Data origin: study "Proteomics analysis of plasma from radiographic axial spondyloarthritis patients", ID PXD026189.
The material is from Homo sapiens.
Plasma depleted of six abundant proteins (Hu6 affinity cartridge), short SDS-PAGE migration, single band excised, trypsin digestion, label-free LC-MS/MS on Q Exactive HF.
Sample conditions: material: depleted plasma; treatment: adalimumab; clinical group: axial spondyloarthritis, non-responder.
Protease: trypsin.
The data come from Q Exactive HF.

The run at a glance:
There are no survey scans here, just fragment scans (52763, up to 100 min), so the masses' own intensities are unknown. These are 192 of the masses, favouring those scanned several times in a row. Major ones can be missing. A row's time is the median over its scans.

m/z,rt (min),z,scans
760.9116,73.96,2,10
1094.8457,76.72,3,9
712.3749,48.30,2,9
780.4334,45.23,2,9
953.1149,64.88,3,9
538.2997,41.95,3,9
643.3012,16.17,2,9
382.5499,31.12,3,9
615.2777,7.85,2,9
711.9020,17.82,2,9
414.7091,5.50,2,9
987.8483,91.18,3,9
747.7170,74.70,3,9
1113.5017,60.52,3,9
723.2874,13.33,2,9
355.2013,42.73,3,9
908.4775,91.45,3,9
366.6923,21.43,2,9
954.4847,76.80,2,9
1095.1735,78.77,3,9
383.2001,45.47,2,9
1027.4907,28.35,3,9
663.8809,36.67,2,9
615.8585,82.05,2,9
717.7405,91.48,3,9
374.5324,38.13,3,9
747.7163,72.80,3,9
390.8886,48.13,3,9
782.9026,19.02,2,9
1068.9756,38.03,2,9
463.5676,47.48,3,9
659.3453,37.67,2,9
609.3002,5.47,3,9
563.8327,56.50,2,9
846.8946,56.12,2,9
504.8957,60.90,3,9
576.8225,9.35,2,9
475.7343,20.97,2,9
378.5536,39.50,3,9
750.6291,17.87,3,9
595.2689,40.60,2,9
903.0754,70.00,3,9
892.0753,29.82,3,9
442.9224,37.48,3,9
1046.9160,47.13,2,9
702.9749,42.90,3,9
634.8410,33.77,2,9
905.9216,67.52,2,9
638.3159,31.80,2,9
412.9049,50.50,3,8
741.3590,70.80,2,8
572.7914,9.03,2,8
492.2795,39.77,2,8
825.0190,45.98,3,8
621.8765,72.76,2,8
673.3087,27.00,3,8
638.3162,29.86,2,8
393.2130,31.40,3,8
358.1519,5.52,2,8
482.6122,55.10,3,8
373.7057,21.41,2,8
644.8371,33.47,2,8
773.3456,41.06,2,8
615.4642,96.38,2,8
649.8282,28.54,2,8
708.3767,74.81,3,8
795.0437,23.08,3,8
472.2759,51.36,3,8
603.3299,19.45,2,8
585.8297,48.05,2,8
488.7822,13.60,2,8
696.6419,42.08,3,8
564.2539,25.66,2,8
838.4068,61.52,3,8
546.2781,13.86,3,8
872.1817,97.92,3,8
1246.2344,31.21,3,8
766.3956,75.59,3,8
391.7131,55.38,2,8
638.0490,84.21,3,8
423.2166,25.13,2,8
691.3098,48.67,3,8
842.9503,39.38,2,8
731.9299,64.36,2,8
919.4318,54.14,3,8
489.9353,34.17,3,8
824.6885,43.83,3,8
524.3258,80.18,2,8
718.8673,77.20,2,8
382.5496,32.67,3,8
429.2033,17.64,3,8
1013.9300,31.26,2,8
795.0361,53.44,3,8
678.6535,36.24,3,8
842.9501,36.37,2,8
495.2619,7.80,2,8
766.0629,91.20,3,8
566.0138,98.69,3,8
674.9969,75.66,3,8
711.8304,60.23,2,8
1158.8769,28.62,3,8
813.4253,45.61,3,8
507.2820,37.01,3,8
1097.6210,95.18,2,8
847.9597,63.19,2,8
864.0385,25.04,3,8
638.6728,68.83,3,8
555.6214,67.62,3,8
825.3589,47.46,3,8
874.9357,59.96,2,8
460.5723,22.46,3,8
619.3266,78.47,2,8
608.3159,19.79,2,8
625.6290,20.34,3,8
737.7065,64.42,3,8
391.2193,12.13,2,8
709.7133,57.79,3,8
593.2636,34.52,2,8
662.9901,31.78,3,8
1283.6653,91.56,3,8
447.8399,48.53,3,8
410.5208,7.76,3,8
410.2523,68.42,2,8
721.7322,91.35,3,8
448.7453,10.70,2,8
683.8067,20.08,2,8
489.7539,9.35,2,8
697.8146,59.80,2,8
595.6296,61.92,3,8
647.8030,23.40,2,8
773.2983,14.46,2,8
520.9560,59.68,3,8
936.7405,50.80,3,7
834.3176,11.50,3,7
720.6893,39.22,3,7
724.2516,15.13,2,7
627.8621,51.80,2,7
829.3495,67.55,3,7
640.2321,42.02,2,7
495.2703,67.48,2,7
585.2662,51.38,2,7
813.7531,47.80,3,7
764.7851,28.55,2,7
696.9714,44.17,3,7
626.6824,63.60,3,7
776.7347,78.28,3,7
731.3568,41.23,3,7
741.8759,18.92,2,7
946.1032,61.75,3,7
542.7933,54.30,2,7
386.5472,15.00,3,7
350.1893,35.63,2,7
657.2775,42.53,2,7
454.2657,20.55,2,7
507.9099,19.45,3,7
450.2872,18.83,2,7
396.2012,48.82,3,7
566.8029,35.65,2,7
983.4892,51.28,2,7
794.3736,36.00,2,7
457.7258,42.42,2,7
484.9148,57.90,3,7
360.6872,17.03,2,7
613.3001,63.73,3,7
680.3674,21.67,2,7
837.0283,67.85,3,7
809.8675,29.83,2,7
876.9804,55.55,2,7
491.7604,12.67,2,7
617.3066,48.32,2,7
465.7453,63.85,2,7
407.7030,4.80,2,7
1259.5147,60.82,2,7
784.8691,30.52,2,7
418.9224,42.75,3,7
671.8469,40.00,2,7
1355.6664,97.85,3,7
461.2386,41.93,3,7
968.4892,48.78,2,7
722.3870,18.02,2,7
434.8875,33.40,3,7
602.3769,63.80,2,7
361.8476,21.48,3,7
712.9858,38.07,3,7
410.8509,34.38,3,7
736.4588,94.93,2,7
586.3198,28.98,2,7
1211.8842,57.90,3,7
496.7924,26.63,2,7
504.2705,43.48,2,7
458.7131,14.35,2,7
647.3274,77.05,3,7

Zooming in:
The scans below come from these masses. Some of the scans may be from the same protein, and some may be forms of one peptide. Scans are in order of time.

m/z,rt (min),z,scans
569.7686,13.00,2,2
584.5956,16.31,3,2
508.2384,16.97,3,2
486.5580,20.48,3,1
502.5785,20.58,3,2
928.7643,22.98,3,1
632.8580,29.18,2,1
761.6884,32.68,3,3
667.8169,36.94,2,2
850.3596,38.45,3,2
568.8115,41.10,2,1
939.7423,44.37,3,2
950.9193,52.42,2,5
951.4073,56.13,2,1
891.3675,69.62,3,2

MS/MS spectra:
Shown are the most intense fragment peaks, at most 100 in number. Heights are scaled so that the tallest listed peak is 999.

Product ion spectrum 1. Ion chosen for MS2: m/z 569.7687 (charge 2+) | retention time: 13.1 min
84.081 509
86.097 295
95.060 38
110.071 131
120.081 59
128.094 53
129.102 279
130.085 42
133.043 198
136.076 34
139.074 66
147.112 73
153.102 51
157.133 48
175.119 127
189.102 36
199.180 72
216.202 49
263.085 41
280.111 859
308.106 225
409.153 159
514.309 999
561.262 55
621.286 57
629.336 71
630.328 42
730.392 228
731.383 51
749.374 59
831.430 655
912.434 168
What it could be: {"C[+57.0215]FTTDPNKR": "99%"}
Fragment assignments: immonium K-NH3 = 84.081; immonium F = 120.081; a1+ = 133.043; y1+ = 175.119; a2+ = 280.111; b2+ = 308.106; b3+ = 409.153; y4+ = 514.309; y5+ = 629.336; y7+ = 831.430

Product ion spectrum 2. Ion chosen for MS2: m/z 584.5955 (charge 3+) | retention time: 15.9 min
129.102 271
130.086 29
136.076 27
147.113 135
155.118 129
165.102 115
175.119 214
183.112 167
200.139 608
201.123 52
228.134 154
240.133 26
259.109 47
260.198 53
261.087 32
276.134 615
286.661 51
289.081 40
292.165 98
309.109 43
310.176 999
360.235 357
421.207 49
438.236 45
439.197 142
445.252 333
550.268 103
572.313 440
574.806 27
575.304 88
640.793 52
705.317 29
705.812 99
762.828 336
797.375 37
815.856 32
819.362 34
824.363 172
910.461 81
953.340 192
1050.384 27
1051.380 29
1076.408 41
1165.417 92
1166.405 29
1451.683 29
What it could be: {"NLDENYC[+57.0215]RN[+0.9840]PDGKR": "95%"}
Fragment assignments: immonium Y = 136.076; y1+ = 175.119; a2+ = 200.139; b2+ = 228.134; y5++ = 286.661; y3+ = 360.235; y5+ = 572.313; y10++ = 640.793; y11++ = 705.317; y12++ = 762.828; y13++ = 819.362

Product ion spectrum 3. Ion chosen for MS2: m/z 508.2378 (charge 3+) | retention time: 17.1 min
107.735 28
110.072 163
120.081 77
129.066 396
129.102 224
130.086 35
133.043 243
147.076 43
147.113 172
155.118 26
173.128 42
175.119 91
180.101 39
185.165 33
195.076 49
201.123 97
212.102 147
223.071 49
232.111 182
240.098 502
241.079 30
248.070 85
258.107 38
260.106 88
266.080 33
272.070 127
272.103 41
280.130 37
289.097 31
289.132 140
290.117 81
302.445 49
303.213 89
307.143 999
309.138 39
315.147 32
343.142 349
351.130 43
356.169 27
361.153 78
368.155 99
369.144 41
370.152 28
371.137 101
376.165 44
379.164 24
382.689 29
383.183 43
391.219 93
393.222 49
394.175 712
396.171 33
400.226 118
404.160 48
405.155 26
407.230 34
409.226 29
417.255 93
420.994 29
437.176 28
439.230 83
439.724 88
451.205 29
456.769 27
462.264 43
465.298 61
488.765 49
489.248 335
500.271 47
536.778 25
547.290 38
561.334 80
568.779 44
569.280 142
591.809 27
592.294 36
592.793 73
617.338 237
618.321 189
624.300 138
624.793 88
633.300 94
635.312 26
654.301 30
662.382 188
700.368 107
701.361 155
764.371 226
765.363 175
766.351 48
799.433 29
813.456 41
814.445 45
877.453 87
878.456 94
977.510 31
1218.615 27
What it could be: {"EQQ[+0.9840]C[+57.0215]VIM[+15.9949]AENRK": "90%"}
Fragment assignments: y1-H2O+ = 129.102; y1-NH3+ = 130.086; immonium C(cam) = 133.043; y1+ = 147.113; b2-H2O+ = 240.098; b2-NH3+ = 241.079; b2+ = 258.107; y2+ = 303.213; y6++ = 382.689; y3-NH3+ = 400.226; y7-CH4SO++ = 407.230; y3+ = 417.255; y7++ = 439.230; y8++ = 488.765; y9-CH4SO++ = 536.778; y9++ = 568.779; y5+ = 617.338; y10-H2O++ = 624.300; y10-NH3++ = 624.793; y10++ = 633.300; y6-CH4SO+ = 700.368; y6+ = 764.371; y7-CH4SO+ = 813.456; y7+ = 877.453; y7+ iso1 = 878.456

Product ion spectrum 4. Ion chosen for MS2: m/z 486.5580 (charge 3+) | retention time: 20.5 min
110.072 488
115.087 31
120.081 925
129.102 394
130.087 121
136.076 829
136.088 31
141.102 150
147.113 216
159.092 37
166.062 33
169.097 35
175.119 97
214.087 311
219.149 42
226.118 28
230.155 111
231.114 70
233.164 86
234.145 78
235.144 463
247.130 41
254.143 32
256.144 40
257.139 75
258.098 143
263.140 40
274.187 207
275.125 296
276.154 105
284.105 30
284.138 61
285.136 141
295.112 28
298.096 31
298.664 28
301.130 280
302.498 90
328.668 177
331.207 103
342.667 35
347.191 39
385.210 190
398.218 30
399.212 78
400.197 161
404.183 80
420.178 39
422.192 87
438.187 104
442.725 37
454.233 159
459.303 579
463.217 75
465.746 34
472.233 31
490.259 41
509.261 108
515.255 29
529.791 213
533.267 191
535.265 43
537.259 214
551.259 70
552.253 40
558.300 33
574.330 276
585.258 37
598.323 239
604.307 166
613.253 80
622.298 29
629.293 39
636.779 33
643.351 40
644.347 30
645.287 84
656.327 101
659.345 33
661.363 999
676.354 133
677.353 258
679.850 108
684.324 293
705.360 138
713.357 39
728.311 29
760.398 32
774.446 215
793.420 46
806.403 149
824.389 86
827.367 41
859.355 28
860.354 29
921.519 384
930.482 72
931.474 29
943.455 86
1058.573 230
What it could be: {"APWC[+57.0215]HTTNSQ[+0.9840]VR": "85%"}
Fragment assignments: immonium H = 110.072; a2+ = 141.102; immonium W = 159.092; b2+ = 169.097; y1+ = 175.119; y2+ = 274.187; y8++ = 472.233; y4+ = 490.259; y9++ = 552.253; y5+ = 604.307; y10-NH3++ = 636.779; y10++ = 645.287; y6+ = 705.360; y7+ = 806.403; y8+ = 943.455

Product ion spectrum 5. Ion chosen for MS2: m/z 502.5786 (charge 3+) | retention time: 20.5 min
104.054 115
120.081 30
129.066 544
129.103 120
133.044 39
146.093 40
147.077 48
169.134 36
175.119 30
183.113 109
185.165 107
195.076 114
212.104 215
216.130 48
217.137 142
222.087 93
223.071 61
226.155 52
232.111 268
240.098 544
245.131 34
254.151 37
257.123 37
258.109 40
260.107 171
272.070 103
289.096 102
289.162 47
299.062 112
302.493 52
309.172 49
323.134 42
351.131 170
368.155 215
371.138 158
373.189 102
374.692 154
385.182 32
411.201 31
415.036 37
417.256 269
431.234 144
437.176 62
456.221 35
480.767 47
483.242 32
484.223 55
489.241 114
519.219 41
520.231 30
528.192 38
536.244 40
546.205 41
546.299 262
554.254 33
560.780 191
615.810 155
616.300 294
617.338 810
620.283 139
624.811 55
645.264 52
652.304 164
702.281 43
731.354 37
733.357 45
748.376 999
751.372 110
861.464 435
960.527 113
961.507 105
Against scan 3, this peptide measures about 16.98 Da lighter. The peaks in common include that scan's b2+, y3+ and y5+. Moved by the same mass, divided by the ion's charge: that scan's y10++ to 624.811.
What it could be: {"EQQC[+57.0215]VIMAENRK": "99%"}
Fragment assignments: immonium M = 104.054; y1-H2O+ = 129.103; immonium C(cam) = 133.044; IM-CO internal = 217.137; C[+57.0215]V-CO internal = 232.111; b2-H2O+ = 240.098; IM internal = 245.131; QQ internal = 257.123; b2+ = 258.109; C[+57.0215]V internal = 260.107; QC[+57.0215] internal = 289.096; y5++ = 309.172; b3-H2O+ = 368.155; C[+57.0215]VI internal = 373.189; y6++ = 374.692; y3+ = 417.256; y7++ = 431.234; y8++ = 480.767; b4-H2O+ = 528.192; b4+ = 546.205; y4+ = 546.299; y9++ = 560.780; y10-H2O++ = 615.810; y10-NH3++ = 616.300; y5+ = 617.338; y10++ = 624.811; b5+ = 645.264; y6-NH3+ = 731.354; y6+ = 748.376; y7+ = 861.464; y8+ = 960.527

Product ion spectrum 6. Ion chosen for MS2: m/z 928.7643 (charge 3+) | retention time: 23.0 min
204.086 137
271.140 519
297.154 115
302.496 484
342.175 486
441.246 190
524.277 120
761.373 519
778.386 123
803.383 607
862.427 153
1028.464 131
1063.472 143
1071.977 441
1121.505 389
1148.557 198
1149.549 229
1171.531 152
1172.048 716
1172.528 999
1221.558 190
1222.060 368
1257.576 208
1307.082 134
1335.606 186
What it could be: {"GNVAVTVSGHTC[+57.0215]QHWSAQ[+0.9840]TPHTHNR via the M+1 peak": "55%", "GNVAVTVSGHTC[+57.0215]Q[+0.9840]HWSAQTPHTHNR via the M+1 peak": "30%"}
Fragment assignments (top candidate): b3+ = 271.140; b4+ = 342.175; b5+ = 441.246; b6-H2O+ = 524.277; y6+ = 761.373; y7+ = 862.427; y17++ = 1028.464; y18-NH3++ = 1063.472; y18++ = 1071.977; y19++ = 1121.505; y10+ = 1149.549; y20++ = 1172.048; y21++ = 1221.558; y21++ iso1 = 1222.060; y11+ = 1335.606

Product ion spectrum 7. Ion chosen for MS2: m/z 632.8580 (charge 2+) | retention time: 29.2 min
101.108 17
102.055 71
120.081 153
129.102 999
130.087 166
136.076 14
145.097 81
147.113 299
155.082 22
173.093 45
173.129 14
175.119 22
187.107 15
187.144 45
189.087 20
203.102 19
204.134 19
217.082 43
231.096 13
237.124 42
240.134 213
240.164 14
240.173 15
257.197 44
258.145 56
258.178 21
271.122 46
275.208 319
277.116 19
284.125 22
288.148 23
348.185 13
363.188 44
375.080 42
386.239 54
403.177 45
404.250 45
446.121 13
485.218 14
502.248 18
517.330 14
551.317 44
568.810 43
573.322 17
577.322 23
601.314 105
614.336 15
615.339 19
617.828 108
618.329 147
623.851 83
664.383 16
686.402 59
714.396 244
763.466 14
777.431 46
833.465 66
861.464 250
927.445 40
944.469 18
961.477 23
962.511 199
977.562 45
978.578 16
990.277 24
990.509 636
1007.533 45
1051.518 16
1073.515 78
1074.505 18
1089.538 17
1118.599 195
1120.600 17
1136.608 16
What it could be: {"MRDVVLFEKK": "99%"}
Fragment assignments: immonium K = 101.108; immonium E = 102.055; immonium F = 120.081; y1-H2O+ = 129.102; y1-NH3+ = 130.087; y1+ = 147.113; EK-H2O internal = 240.134; y2-H2O+ = 257.197; EK internal = 258.145; y2-NH3+ = 258.178; b2-NH3+ = 271.122; y2+ = 275.208; FE internal = 277.116; b2+ = 288.148; y3-H2O+ = 386.239; b3+ = 403.177; y3+ = 404.250; b4-NH3+ = 485.218; b4+ = 502.248; y4+ = 551.317; b5+ = 601.314; precursor-H2O++ = 623.851; a6+ = 686.402; b6+ = 714.396; y6+ = 763.466; a7+ = 833.465; b7+ = 861.464; a8+ = 962.511; y8+ = 977.562; b8+ = 990.509; b9+ = 1118.599

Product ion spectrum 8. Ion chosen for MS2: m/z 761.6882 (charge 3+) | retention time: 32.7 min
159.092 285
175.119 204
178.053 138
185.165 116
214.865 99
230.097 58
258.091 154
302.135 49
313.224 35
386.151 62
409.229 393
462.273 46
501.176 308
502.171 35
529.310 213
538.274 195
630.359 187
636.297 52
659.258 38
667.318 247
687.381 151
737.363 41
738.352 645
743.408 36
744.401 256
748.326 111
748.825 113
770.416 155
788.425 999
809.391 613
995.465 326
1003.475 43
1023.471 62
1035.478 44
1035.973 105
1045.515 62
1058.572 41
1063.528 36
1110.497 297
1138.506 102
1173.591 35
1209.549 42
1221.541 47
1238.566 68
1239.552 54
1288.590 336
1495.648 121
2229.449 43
What it could be: {"RATTVTGTPC[+57.0215]QDWAAQ[+0.9840]EPHR": "99%"}
Fragment assignments: immonium W = 159.092; y1+ = 175.119; PC[+57.0215]-CO internal = 230.097; PC[+57.0215] internal = 258.091; PC[+57.0215]Q internal = 386.151; y3+ = 409.229; PC[+57.0215]QD internal = 501.176; b5+ = 529.310; y4+ = 538.274; b6+ = 630.359; b12-NH3++ = 636.297; y5+ = 667.318; b7+ = 687.381; y6+ = 738.352; y12++ = 748.326; y12++ iso1 = 748.825; b8-H2O+ = 770.416; b8+ = 788.425; y7+ = 809.391; y8+ = 995.465; b10+ = 1045.515; y9+ = 1110.497; y10-NH3+ = 1221.541; y10+ = 1238.566; b12+ = 1288.590; y12+ = 1495.648

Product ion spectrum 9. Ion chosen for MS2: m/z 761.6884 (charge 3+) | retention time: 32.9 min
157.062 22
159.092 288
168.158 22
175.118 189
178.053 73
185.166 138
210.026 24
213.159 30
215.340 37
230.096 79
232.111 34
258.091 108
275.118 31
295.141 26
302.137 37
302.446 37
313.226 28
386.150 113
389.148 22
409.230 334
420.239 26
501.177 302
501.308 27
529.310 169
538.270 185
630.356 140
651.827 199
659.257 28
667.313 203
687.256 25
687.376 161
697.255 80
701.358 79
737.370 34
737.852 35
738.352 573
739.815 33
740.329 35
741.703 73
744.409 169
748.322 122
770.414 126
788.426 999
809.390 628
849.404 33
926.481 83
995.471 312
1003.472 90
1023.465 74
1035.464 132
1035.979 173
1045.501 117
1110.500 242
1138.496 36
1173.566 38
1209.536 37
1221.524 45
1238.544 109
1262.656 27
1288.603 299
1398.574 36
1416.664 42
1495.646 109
Same precursor as scan 8 and at about the same time. Recurring here: scan 8's y5+, y6+, y7+, y8+, y9+, y10+, y12+ and y12++.
What it could be: {"RATTVTGTPC[+57.0215]QDWAAQ[+0.9840]EPHR": "99%"}
Fragment assignments: immonium W = 159.092; y1+ = 175.118; PC[+57.0215]-CO internal = 230.096; PC[+57.0215] internal = 258.091; PC[+57.0215]Q internal = 386.150; y3+ = 409.230; PC[+57.0215]QD internal = 501.177; b5+ = 529.310; y4+ = 538.270; b6+ = 630.356; y5+ = 667.313; PC[+57.0215]QDW internal = 687.256; b7+ = 687.376; b13++ = 737.852; y6+ = 738.352; y12-NH3++ = 739.815; y12++ = 748.322; b8-H2O+ = 770.414; b8+ = 788.426; y7+ = 809.390; y8+ = 995.471; b10+ = 1045.501; y9+ = 1110.500; b11+ = 1173.566; y10-NH3+ = 1221.524; y10+ = 1238.544; b12+ = 1288.603; y11+ = 1398.574; y12+ = 1495.646

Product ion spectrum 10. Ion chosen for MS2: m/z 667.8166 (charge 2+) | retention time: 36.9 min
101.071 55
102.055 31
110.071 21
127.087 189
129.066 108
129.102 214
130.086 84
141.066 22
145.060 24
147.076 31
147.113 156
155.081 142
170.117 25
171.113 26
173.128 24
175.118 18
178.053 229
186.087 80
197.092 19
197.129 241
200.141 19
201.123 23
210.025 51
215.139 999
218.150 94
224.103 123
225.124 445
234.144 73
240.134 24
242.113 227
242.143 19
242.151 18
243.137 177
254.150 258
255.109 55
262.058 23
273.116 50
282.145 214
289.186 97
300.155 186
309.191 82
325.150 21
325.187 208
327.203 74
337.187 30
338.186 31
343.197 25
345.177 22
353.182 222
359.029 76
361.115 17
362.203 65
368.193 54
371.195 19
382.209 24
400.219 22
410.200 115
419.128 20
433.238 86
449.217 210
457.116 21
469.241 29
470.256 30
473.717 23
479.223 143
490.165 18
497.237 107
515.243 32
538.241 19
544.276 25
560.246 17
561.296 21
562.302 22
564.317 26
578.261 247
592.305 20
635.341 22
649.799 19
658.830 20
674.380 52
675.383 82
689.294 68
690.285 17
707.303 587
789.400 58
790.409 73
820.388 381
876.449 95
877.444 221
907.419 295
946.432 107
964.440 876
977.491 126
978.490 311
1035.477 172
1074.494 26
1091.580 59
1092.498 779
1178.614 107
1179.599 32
What it could be: {"Q[+0.9840]LGAGSIEEC[+57.0215]AAK": "99%"}
Fragment assignments: GA-CO internal = 101.071; a1+ = 102.055; GA internal = 129.066; y1-H2O+ = 129.102; y1-NH3+ = 130.086; GS internal = 145.060; y1+ = 147.113; LG internal = 171.113; GAG internal = 186.087; y2-H2O+ = 200.141; y2-NH3+ = 201.123; a2+ = 215.139; y2+ = 218.150; b2-H2O+ = 225.124; LGA internal = 242.151; b2+ = 243.137; b3-H2O+ = 282.145; y3+ = 289.186; b3+ = 300.155; a4+ = 343.197; b4-H2O+ = 353.182; EC[+57.0215]A internal = 361.115; b4+ = 371.195; b5-H2O+ = 410.200; y4+ = 449.217; y9-H2O++ = 473.717; b6-H2O+ = 497.237; b6+ = 515.243; y11-NH3++ = 538.241; y5-H2O+ = 560.246; y5+ = 578.261; y6-H2O+ = 689.294; y6+ = 707.303; y7+ = 820.388; y8+ = 907.419; y9-H2O+ = 946.432; y9+ = 964.440; y10+ = 1035.477; y11-H2O+ = 1074.494; y11+ = 1092.498

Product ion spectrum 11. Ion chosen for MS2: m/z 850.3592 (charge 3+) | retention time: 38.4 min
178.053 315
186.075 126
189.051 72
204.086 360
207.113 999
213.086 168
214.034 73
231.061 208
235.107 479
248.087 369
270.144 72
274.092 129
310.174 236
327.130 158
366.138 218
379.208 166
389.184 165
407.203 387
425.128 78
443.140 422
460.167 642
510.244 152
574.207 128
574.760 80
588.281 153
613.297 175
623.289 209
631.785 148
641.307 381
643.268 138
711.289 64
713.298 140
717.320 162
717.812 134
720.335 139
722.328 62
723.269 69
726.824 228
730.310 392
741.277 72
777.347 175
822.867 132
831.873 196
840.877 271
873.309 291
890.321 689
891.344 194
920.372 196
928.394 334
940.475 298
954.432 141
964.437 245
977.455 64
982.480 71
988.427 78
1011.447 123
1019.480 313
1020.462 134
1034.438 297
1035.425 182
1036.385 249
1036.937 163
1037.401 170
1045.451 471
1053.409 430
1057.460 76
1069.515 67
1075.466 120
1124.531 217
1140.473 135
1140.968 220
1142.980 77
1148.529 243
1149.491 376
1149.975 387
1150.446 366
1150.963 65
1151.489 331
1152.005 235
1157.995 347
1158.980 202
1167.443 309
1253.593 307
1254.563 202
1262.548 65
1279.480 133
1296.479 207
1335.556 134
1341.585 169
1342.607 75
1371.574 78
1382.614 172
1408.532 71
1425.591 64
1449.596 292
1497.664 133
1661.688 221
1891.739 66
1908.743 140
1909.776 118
What it could be: {"FSPATHPSEGLEENYC[+57.0215]RNPDND": "99%"}
Fragment assignments: a2+ = 207.113; PD internal = 213.086; y2-NH3+ = 231.061; b2+ = 235.107; y2+ = 248.087; PAT internal = 270.144; NPD internal = 327.130; PATH internal = 407.203; y4-NH3+ = 443.140; y4+ = 460.167; y5+ = 574.207; b6-H2O+ = 623.289; b6+ = 641.307; b7-H2O+ = 720.335; y6+ = 730.310; y7-NH3+ = 873.309; b9+ = 954.432; b17++ = 988.427; b10+ = 1011.447; y8-NH3+ = 1036.385; b18-NH3++ = 1036.937; b18++ = 1045.451; y8+ = 1053.409; b11+ = 1124.531; b20-NH3++ = 1142.980; b20++ = 1151.489; y20++ = 1157.995; y9+ = 1167.443; y10+ = 1296.479; b13+ = 1382.614; y16-NH3+ = 1891.739; y16+ = 1908.743

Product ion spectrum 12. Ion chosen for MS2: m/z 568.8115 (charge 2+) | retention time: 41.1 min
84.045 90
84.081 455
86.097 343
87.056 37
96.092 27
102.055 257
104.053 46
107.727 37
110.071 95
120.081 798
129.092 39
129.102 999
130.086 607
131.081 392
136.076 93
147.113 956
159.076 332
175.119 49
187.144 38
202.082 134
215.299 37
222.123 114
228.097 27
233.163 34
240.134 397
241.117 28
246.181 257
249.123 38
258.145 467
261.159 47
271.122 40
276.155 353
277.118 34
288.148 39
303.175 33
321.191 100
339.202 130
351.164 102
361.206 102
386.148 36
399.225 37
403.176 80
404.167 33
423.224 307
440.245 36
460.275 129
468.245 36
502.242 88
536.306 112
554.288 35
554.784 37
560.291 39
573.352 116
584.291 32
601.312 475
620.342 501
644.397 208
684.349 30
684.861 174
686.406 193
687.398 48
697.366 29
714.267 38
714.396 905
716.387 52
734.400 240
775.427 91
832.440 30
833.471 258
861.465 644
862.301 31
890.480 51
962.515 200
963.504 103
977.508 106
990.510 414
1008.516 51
Against scan 7, this peptide measures about 128.09 Da lighter. Recurring here: scan 7's b2+, b3+, b4+, b5+, b6+, b7+, b8+ and y1+. Moved by the same mass: that scan's y3+ to 276.155 (y2+ here), y4+ to 423.224 (y3+ here).
What it could be: {"MRDVVLFEK": "99%"}
Fragment assignments: immonium E-H2O = 84.045; immonium K-NH3 = 84.081; immonium L/I = 86.097; immonium E = 102.055; immonium M = 104.053; immonium F = 120.081; y1-H2O+ = 129.102; y1-NH3+ = 130.086; y1+ = 147.113; LF-CO internal = 233.163; FE-CO internal = 249.123; y2-H2O+ = 258.145; LF internal = 261.159; b2-NH3+ = 271.122; y2+ = 276.155; FE internal = 277.118; b2+ = 288.148; b3-NH3+ = 386.148; b3+ = 403.176; y3+ = 423.224; b4+ = 502.242; y4+ = 536.306; precursor-NH3++ = 560.291; b5-NH3+ = 584.291; b5+ = 601.312; a6+ = 686.406; b6-NH3+ = 697.366; b6+ = 714.396; y7-NH3+ = 832.440; a7+ = 833.471; b7+ = 861.465; a8+ = 962.515; b8+ = 990.510

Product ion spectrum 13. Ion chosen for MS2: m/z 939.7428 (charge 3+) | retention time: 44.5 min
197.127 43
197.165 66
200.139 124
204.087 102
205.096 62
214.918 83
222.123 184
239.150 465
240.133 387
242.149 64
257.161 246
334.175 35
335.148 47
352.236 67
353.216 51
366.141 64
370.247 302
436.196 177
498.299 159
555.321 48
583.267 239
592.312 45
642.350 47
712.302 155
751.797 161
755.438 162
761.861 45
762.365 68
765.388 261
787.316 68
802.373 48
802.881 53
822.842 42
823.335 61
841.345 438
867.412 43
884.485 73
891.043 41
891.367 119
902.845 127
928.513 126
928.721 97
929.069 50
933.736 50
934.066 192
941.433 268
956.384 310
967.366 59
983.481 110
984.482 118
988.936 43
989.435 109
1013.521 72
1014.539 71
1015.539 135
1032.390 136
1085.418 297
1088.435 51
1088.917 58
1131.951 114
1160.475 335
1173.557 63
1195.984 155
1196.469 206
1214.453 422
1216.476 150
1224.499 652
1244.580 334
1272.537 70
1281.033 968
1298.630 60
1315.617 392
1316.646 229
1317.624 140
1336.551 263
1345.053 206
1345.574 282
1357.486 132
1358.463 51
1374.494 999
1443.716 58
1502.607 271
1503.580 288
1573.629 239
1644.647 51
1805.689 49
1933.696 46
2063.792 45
What it could be: {"KQLGAGSIEEC[+57.0215]AAKC[+57.0215]EEDEEFTC[+57.0215]R": "99%"}
Fragment assignments: AK internal = 200.139; b2-H2O+ = 239.150; b2-NH3+ = 240.133; QL internal = 242.149; b2+ = 257.161; y2+ = 335.148; b3-H2O+ = 352.236; b3-NH3+ = 353.216; b3+ = 370.247; y3+ = 436.196; b5+ = 498.299; b6+ = 555.321; y4+ = 583.267; b7+ = 642.350; y5+ = 712.302; y11++ = 751.797; b8+ = 755.438; y12++ = 787.316; b15++ = 802.373; b15++ iso1 = 802.881; y13++ = 822.842; y6-H2O+ = 823.335; y6+ = 841.345; b9+ = 884.485; y14++ = 902.845; precursor-H2O+++ = 933.736; precursor-NH3+++ = 934.066; y7+ = 956.384; y15++ = 967.366; b18++ = 988.936; b10+ = 1013.521; y8+ = 1085.418; y17++ = 1088.435; y18++ = 1131.951; y19++ = 1160.475; b11+ = 1173.557; y20++ = 1195.984; y9-H2O+ = 1196.469; y9+ = 1214.453; y21++ = 1224.499; b12+ = 1244.580; y22-NH3++ = 1272.537; y22++ = 1281.033; b13-NH3+ = 1298.630; b13+ = 1315.617; y23-NH3++ = 1336.551; y23++ = 1345.053; y10-NH3+ = 1357.486; y10+ = 1374.494; b14+ = 1443.716; y11+ = 1502.607; y12+ = 1573.629; y13+ = 1644.647

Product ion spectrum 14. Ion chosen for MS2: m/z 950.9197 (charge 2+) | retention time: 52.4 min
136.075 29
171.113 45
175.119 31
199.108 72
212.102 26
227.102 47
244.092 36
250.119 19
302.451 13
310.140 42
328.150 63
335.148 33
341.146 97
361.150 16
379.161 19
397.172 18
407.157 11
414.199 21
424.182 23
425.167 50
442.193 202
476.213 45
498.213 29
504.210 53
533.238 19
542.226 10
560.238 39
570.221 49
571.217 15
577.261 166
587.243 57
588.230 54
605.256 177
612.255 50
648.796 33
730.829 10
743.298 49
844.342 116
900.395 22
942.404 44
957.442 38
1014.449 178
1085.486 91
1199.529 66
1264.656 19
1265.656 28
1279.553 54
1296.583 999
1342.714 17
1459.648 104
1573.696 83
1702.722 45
What it could be: {"TPENYPNAGLTMNYC[+57.0215]R": "99%"}
Fragment assignments: immonium Y = 136.075; a2+ = 171.113; y1+ = 175.119; b2+ = 199.108; PN internal = 212.102; PE internal = 227.102; EN internal = 244.092; b3-H2O+ = 310.140; b3+ = 328.150; y2+ = 335.148; PEN internal = 341.146; ENY internal = 407.157; a4+ = 414.199; b4-H2O+ = 424.182; b4-NH3+ = 425.167; b4+ = 442.193; y3+ = 498.213; PENY internal = 504.210; a5+ = 577.261; b5-H2O+ = 587.243; b5-NH3+ = 588.230; b5+ = 605.256; y4+ = 612.255; y11++ = 648.796; y5+ = 743.298; y6+ = 844.342; y15++ = 900.395; precursor-NH3++ = 942.404; y8+ = 1014.449; y9+ = 1085.486; y10+ = 1199.529; y11-NH3+ = 1279.553; y11+ = 1296.583; y12+ = 1459.648; y13+ = 1573.696; y14+ = 1702.722

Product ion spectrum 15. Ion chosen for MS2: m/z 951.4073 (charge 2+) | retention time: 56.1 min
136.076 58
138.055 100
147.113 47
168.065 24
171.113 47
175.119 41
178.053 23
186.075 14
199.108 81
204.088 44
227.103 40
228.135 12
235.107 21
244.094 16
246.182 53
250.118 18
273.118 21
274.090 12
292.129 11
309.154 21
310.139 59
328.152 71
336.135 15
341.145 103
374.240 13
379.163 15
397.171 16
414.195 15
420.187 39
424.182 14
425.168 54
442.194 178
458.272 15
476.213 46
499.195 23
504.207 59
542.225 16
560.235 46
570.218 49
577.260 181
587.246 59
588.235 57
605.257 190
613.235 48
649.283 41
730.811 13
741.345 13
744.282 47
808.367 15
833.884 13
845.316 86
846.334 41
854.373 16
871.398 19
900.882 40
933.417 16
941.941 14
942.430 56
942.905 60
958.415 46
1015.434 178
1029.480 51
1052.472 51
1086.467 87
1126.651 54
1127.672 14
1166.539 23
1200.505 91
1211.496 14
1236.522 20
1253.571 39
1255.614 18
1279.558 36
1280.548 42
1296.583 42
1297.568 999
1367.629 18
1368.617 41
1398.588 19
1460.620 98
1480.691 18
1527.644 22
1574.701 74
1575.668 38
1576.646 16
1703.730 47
Compared with scan 14, the neutral mass is about 0.98 Da heavier. Shared peaks include that scan's b2+, b3+, b4+, b5+ and y1+. Shifted by that mass: that scan's y4+ to 613.235, y5+ to 744.282, y6+ to 845.316, y8+ to 1015.434, y9+ to 1086.467.
What it could be: {"TPENYPNAGLTMN[+0.9840]YC[+57.0215]R": "90%"}
Fragment assignments: immonium Y = 136.076; a2+ = 171.113; y1+ = 175.119; b2+ = 199.108; PE internal = 227.103; EN internal = 244.094; b3-H2O+ = 310.139; b3+ = 328.152; PEN internal = 341.145; a4+ = 414.195; b4-H2O+ = 424.182; b4-NH3+ = 425.168; b4+ = 442.194; PENY internal = 504.207; a5+ = 577.260; b5-H2O+ = 587.246; b5-NH3+ = 588.235; b5+ = 605.257; y4+ = 613.235; y11++ = 649.283; y12++ = 730.811; y5+ = 744.282; y6+ = 845.316; y15++ = 900.882; precursor-NH3++ = 942.905; y7+ = 958.415; y8+ = 1015.434; y9+ = 1086.467; y10+ = 1200.505; y11-H2O+ = 1279.558; y11-NH3+ = 1280.548; y11+ = 1297.568; y12+ = 1460.620; y13+ = 1574.701; y14+ = 1703.730

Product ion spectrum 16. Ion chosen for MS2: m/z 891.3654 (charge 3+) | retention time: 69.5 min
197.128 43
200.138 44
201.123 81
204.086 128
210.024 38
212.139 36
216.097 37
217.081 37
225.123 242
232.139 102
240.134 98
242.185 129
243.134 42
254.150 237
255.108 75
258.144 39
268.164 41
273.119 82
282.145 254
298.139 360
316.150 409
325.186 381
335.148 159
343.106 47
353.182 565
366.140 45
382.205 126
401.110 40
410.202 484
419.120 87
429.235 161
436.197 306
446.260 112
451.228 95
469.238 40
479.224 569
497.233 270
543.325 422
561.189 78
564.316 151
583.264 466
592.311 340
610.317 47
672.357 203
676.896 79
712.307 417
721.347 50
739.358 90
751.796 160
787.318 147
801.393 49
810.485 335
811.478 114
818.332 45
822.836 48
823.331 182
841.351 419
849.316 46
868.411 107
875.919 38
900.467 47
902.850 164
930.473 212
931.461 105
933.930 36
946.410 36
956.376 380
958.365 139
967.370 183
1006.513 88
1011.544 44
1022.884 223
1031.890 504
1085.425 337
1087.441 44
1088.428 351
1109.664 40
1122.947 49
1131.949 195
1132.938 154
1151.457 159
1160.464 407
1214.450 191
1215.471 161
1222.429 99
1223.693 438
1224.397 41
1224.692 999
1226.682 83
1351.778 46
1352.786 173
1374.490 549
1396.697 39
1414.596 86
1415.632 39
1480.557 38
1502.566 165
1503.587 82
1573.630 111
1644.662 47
Relative to scan 13, the neutral mass is about 145.13 Da lighter. Recurring here: that scan's y12++, y13+, y13++, y14++, y15++, y17++, y18++ and y19++. Shifted by that mass: scan 13's b8+ to 610.317 (b7+ here), b9+ to 739.358 (b8+ here).
What it could be: {"[-17.0265]-QLGAGSIEEC[+57.0215]AAKC[+57.0215]EEDEEFTC[+57.0215]R": "99%"}
Fragment assignments: a2+ = 197.128; AK internal = 200.138; SI internal = 201.123; AGS internal = 216.097; b2+ = 225.123; GSI-H2O internal = 240.134; IE internal = 243.134; a3+ = 254.150; GSI internal = 258.144; GAGS internal = 273.119; b3+ = 282.145; a4+ = 325.186; y2+ = 335.148; b4+ = 353.182; a5+ = 382.205; EEC[+57.0215]-H2O internal = 401.110; b5+ = 410.202; EEC[+57.0215] internal = 419.120; y3+ = 436.197; a6+ = 469.238; b6-H2O+ = 479.224; b6+ = 497.233; y4+ = 583.264; b7-H2O+ = 592.311; b7+ = 610.317; y5+ = 712.307; b8-H2O+ = 721.347; b8+ = 739.358; y11++ = 751.796; y12++ = 787.318; y13++ = 822.836; y6-H2O+ = 823.331; y6+ = 841.351; b9+ = 868.411; y14++ = 902.850; y7+ = 956.376; y15-H2O++ = 958.365; y15++ = 967.370; y16-H2O++ = 1022.884; y16++ = 1031.890; y8+ = 1085.425; y17++ = 1088.428; y18-H2O++ = 1122.947; y18++ = 1131.949; y19-H2O++ = 1151.457; y19++ = 1160.464; y9+ = 1214.450; y21-H2O++ = 1215.471; y10+ = 1374.490; y12+ = 1573.630; y13+ = 1644.662
Probable second peptide in the scan: DTVIKPLLVEPEGLEK, 2+, precursor 890.51. Ions: b2+ = 217.081; b3+ = 316.150; b4+ = 429.235; y4+ = 446.260; y6+ = 672.357; y7+ = 801.393; y8+ = 900.467; y11+ = 1223.693; y12+ = 1351.778

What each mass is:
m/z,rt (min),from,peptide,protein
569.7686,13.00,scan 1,C[+57.0215]FTTDPNKR,PLG
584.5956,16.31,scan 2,NLDENYC[+57.0215]RN[+0.9840]PDGKR,PLG
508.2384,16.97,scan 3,EQQ[+0.9840]C[+57.0215]VIM[+15.9949]AENRK,PLG (or a close relative)
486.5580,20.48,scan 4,APWC[+57.0215]HTTNSQ[+0.9840]VR,PLG
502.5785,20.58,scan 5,EQQC[+57.0215]VIMAENRK,PLG (or a close relative)
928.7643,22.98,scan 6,GNVAVTVSGHTC[+57.0215]QHWSAQ[+0.9840]TPHTHNR via the M+1 peak (uncertain),PLG
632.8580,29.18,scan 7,MRDVVLFEKK,PLG
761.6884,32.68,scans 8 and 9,RATTVTGTPC[+57.0215]QDWAAQ[+0.9840]EPHR,PLG
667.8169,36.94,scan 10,Q[+0.9840]LGAGSIEEC[+57.0215]AAK,PLG
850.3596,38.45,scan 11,FSPATHPSEGLEENYC[+57.0215]RNPDND,PLG
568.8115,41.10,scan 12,MRDVVLFEK,PLG (or a close relative)
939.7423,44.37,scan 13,KQLGAGSIEEC[+57.0215]AAKC[+57.0215]EEDEEFTC[+57.0215]R,PLG
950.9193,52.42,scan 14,TPENYPNAGLTMNYC[+57.0215]R,PLG
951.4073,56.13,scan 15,TPENYPNAGLTMN[+0.9840]YC[+57.0215]R,PLG
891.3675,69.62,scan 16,[-17.0265]-QLGAGSIEEC[+57.0215]AAKC[+57.0215]EEDEEFTC[+57.0215]R,PLG

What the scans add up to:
- Scans 1, 2, 3, 4, 5, 6, 7, 8, 9, 10, 11, 12, 13, 14, 15 and 16: 13 peptides of Plasminogen (PLG, P00747). These scans cover residues 39-62, 70-81, 88-97, 137-158, 245-253, 285-309, 318-343, 412-427 and 493-512 of its 810 residues. 2 of the peptides could also come from a close relative.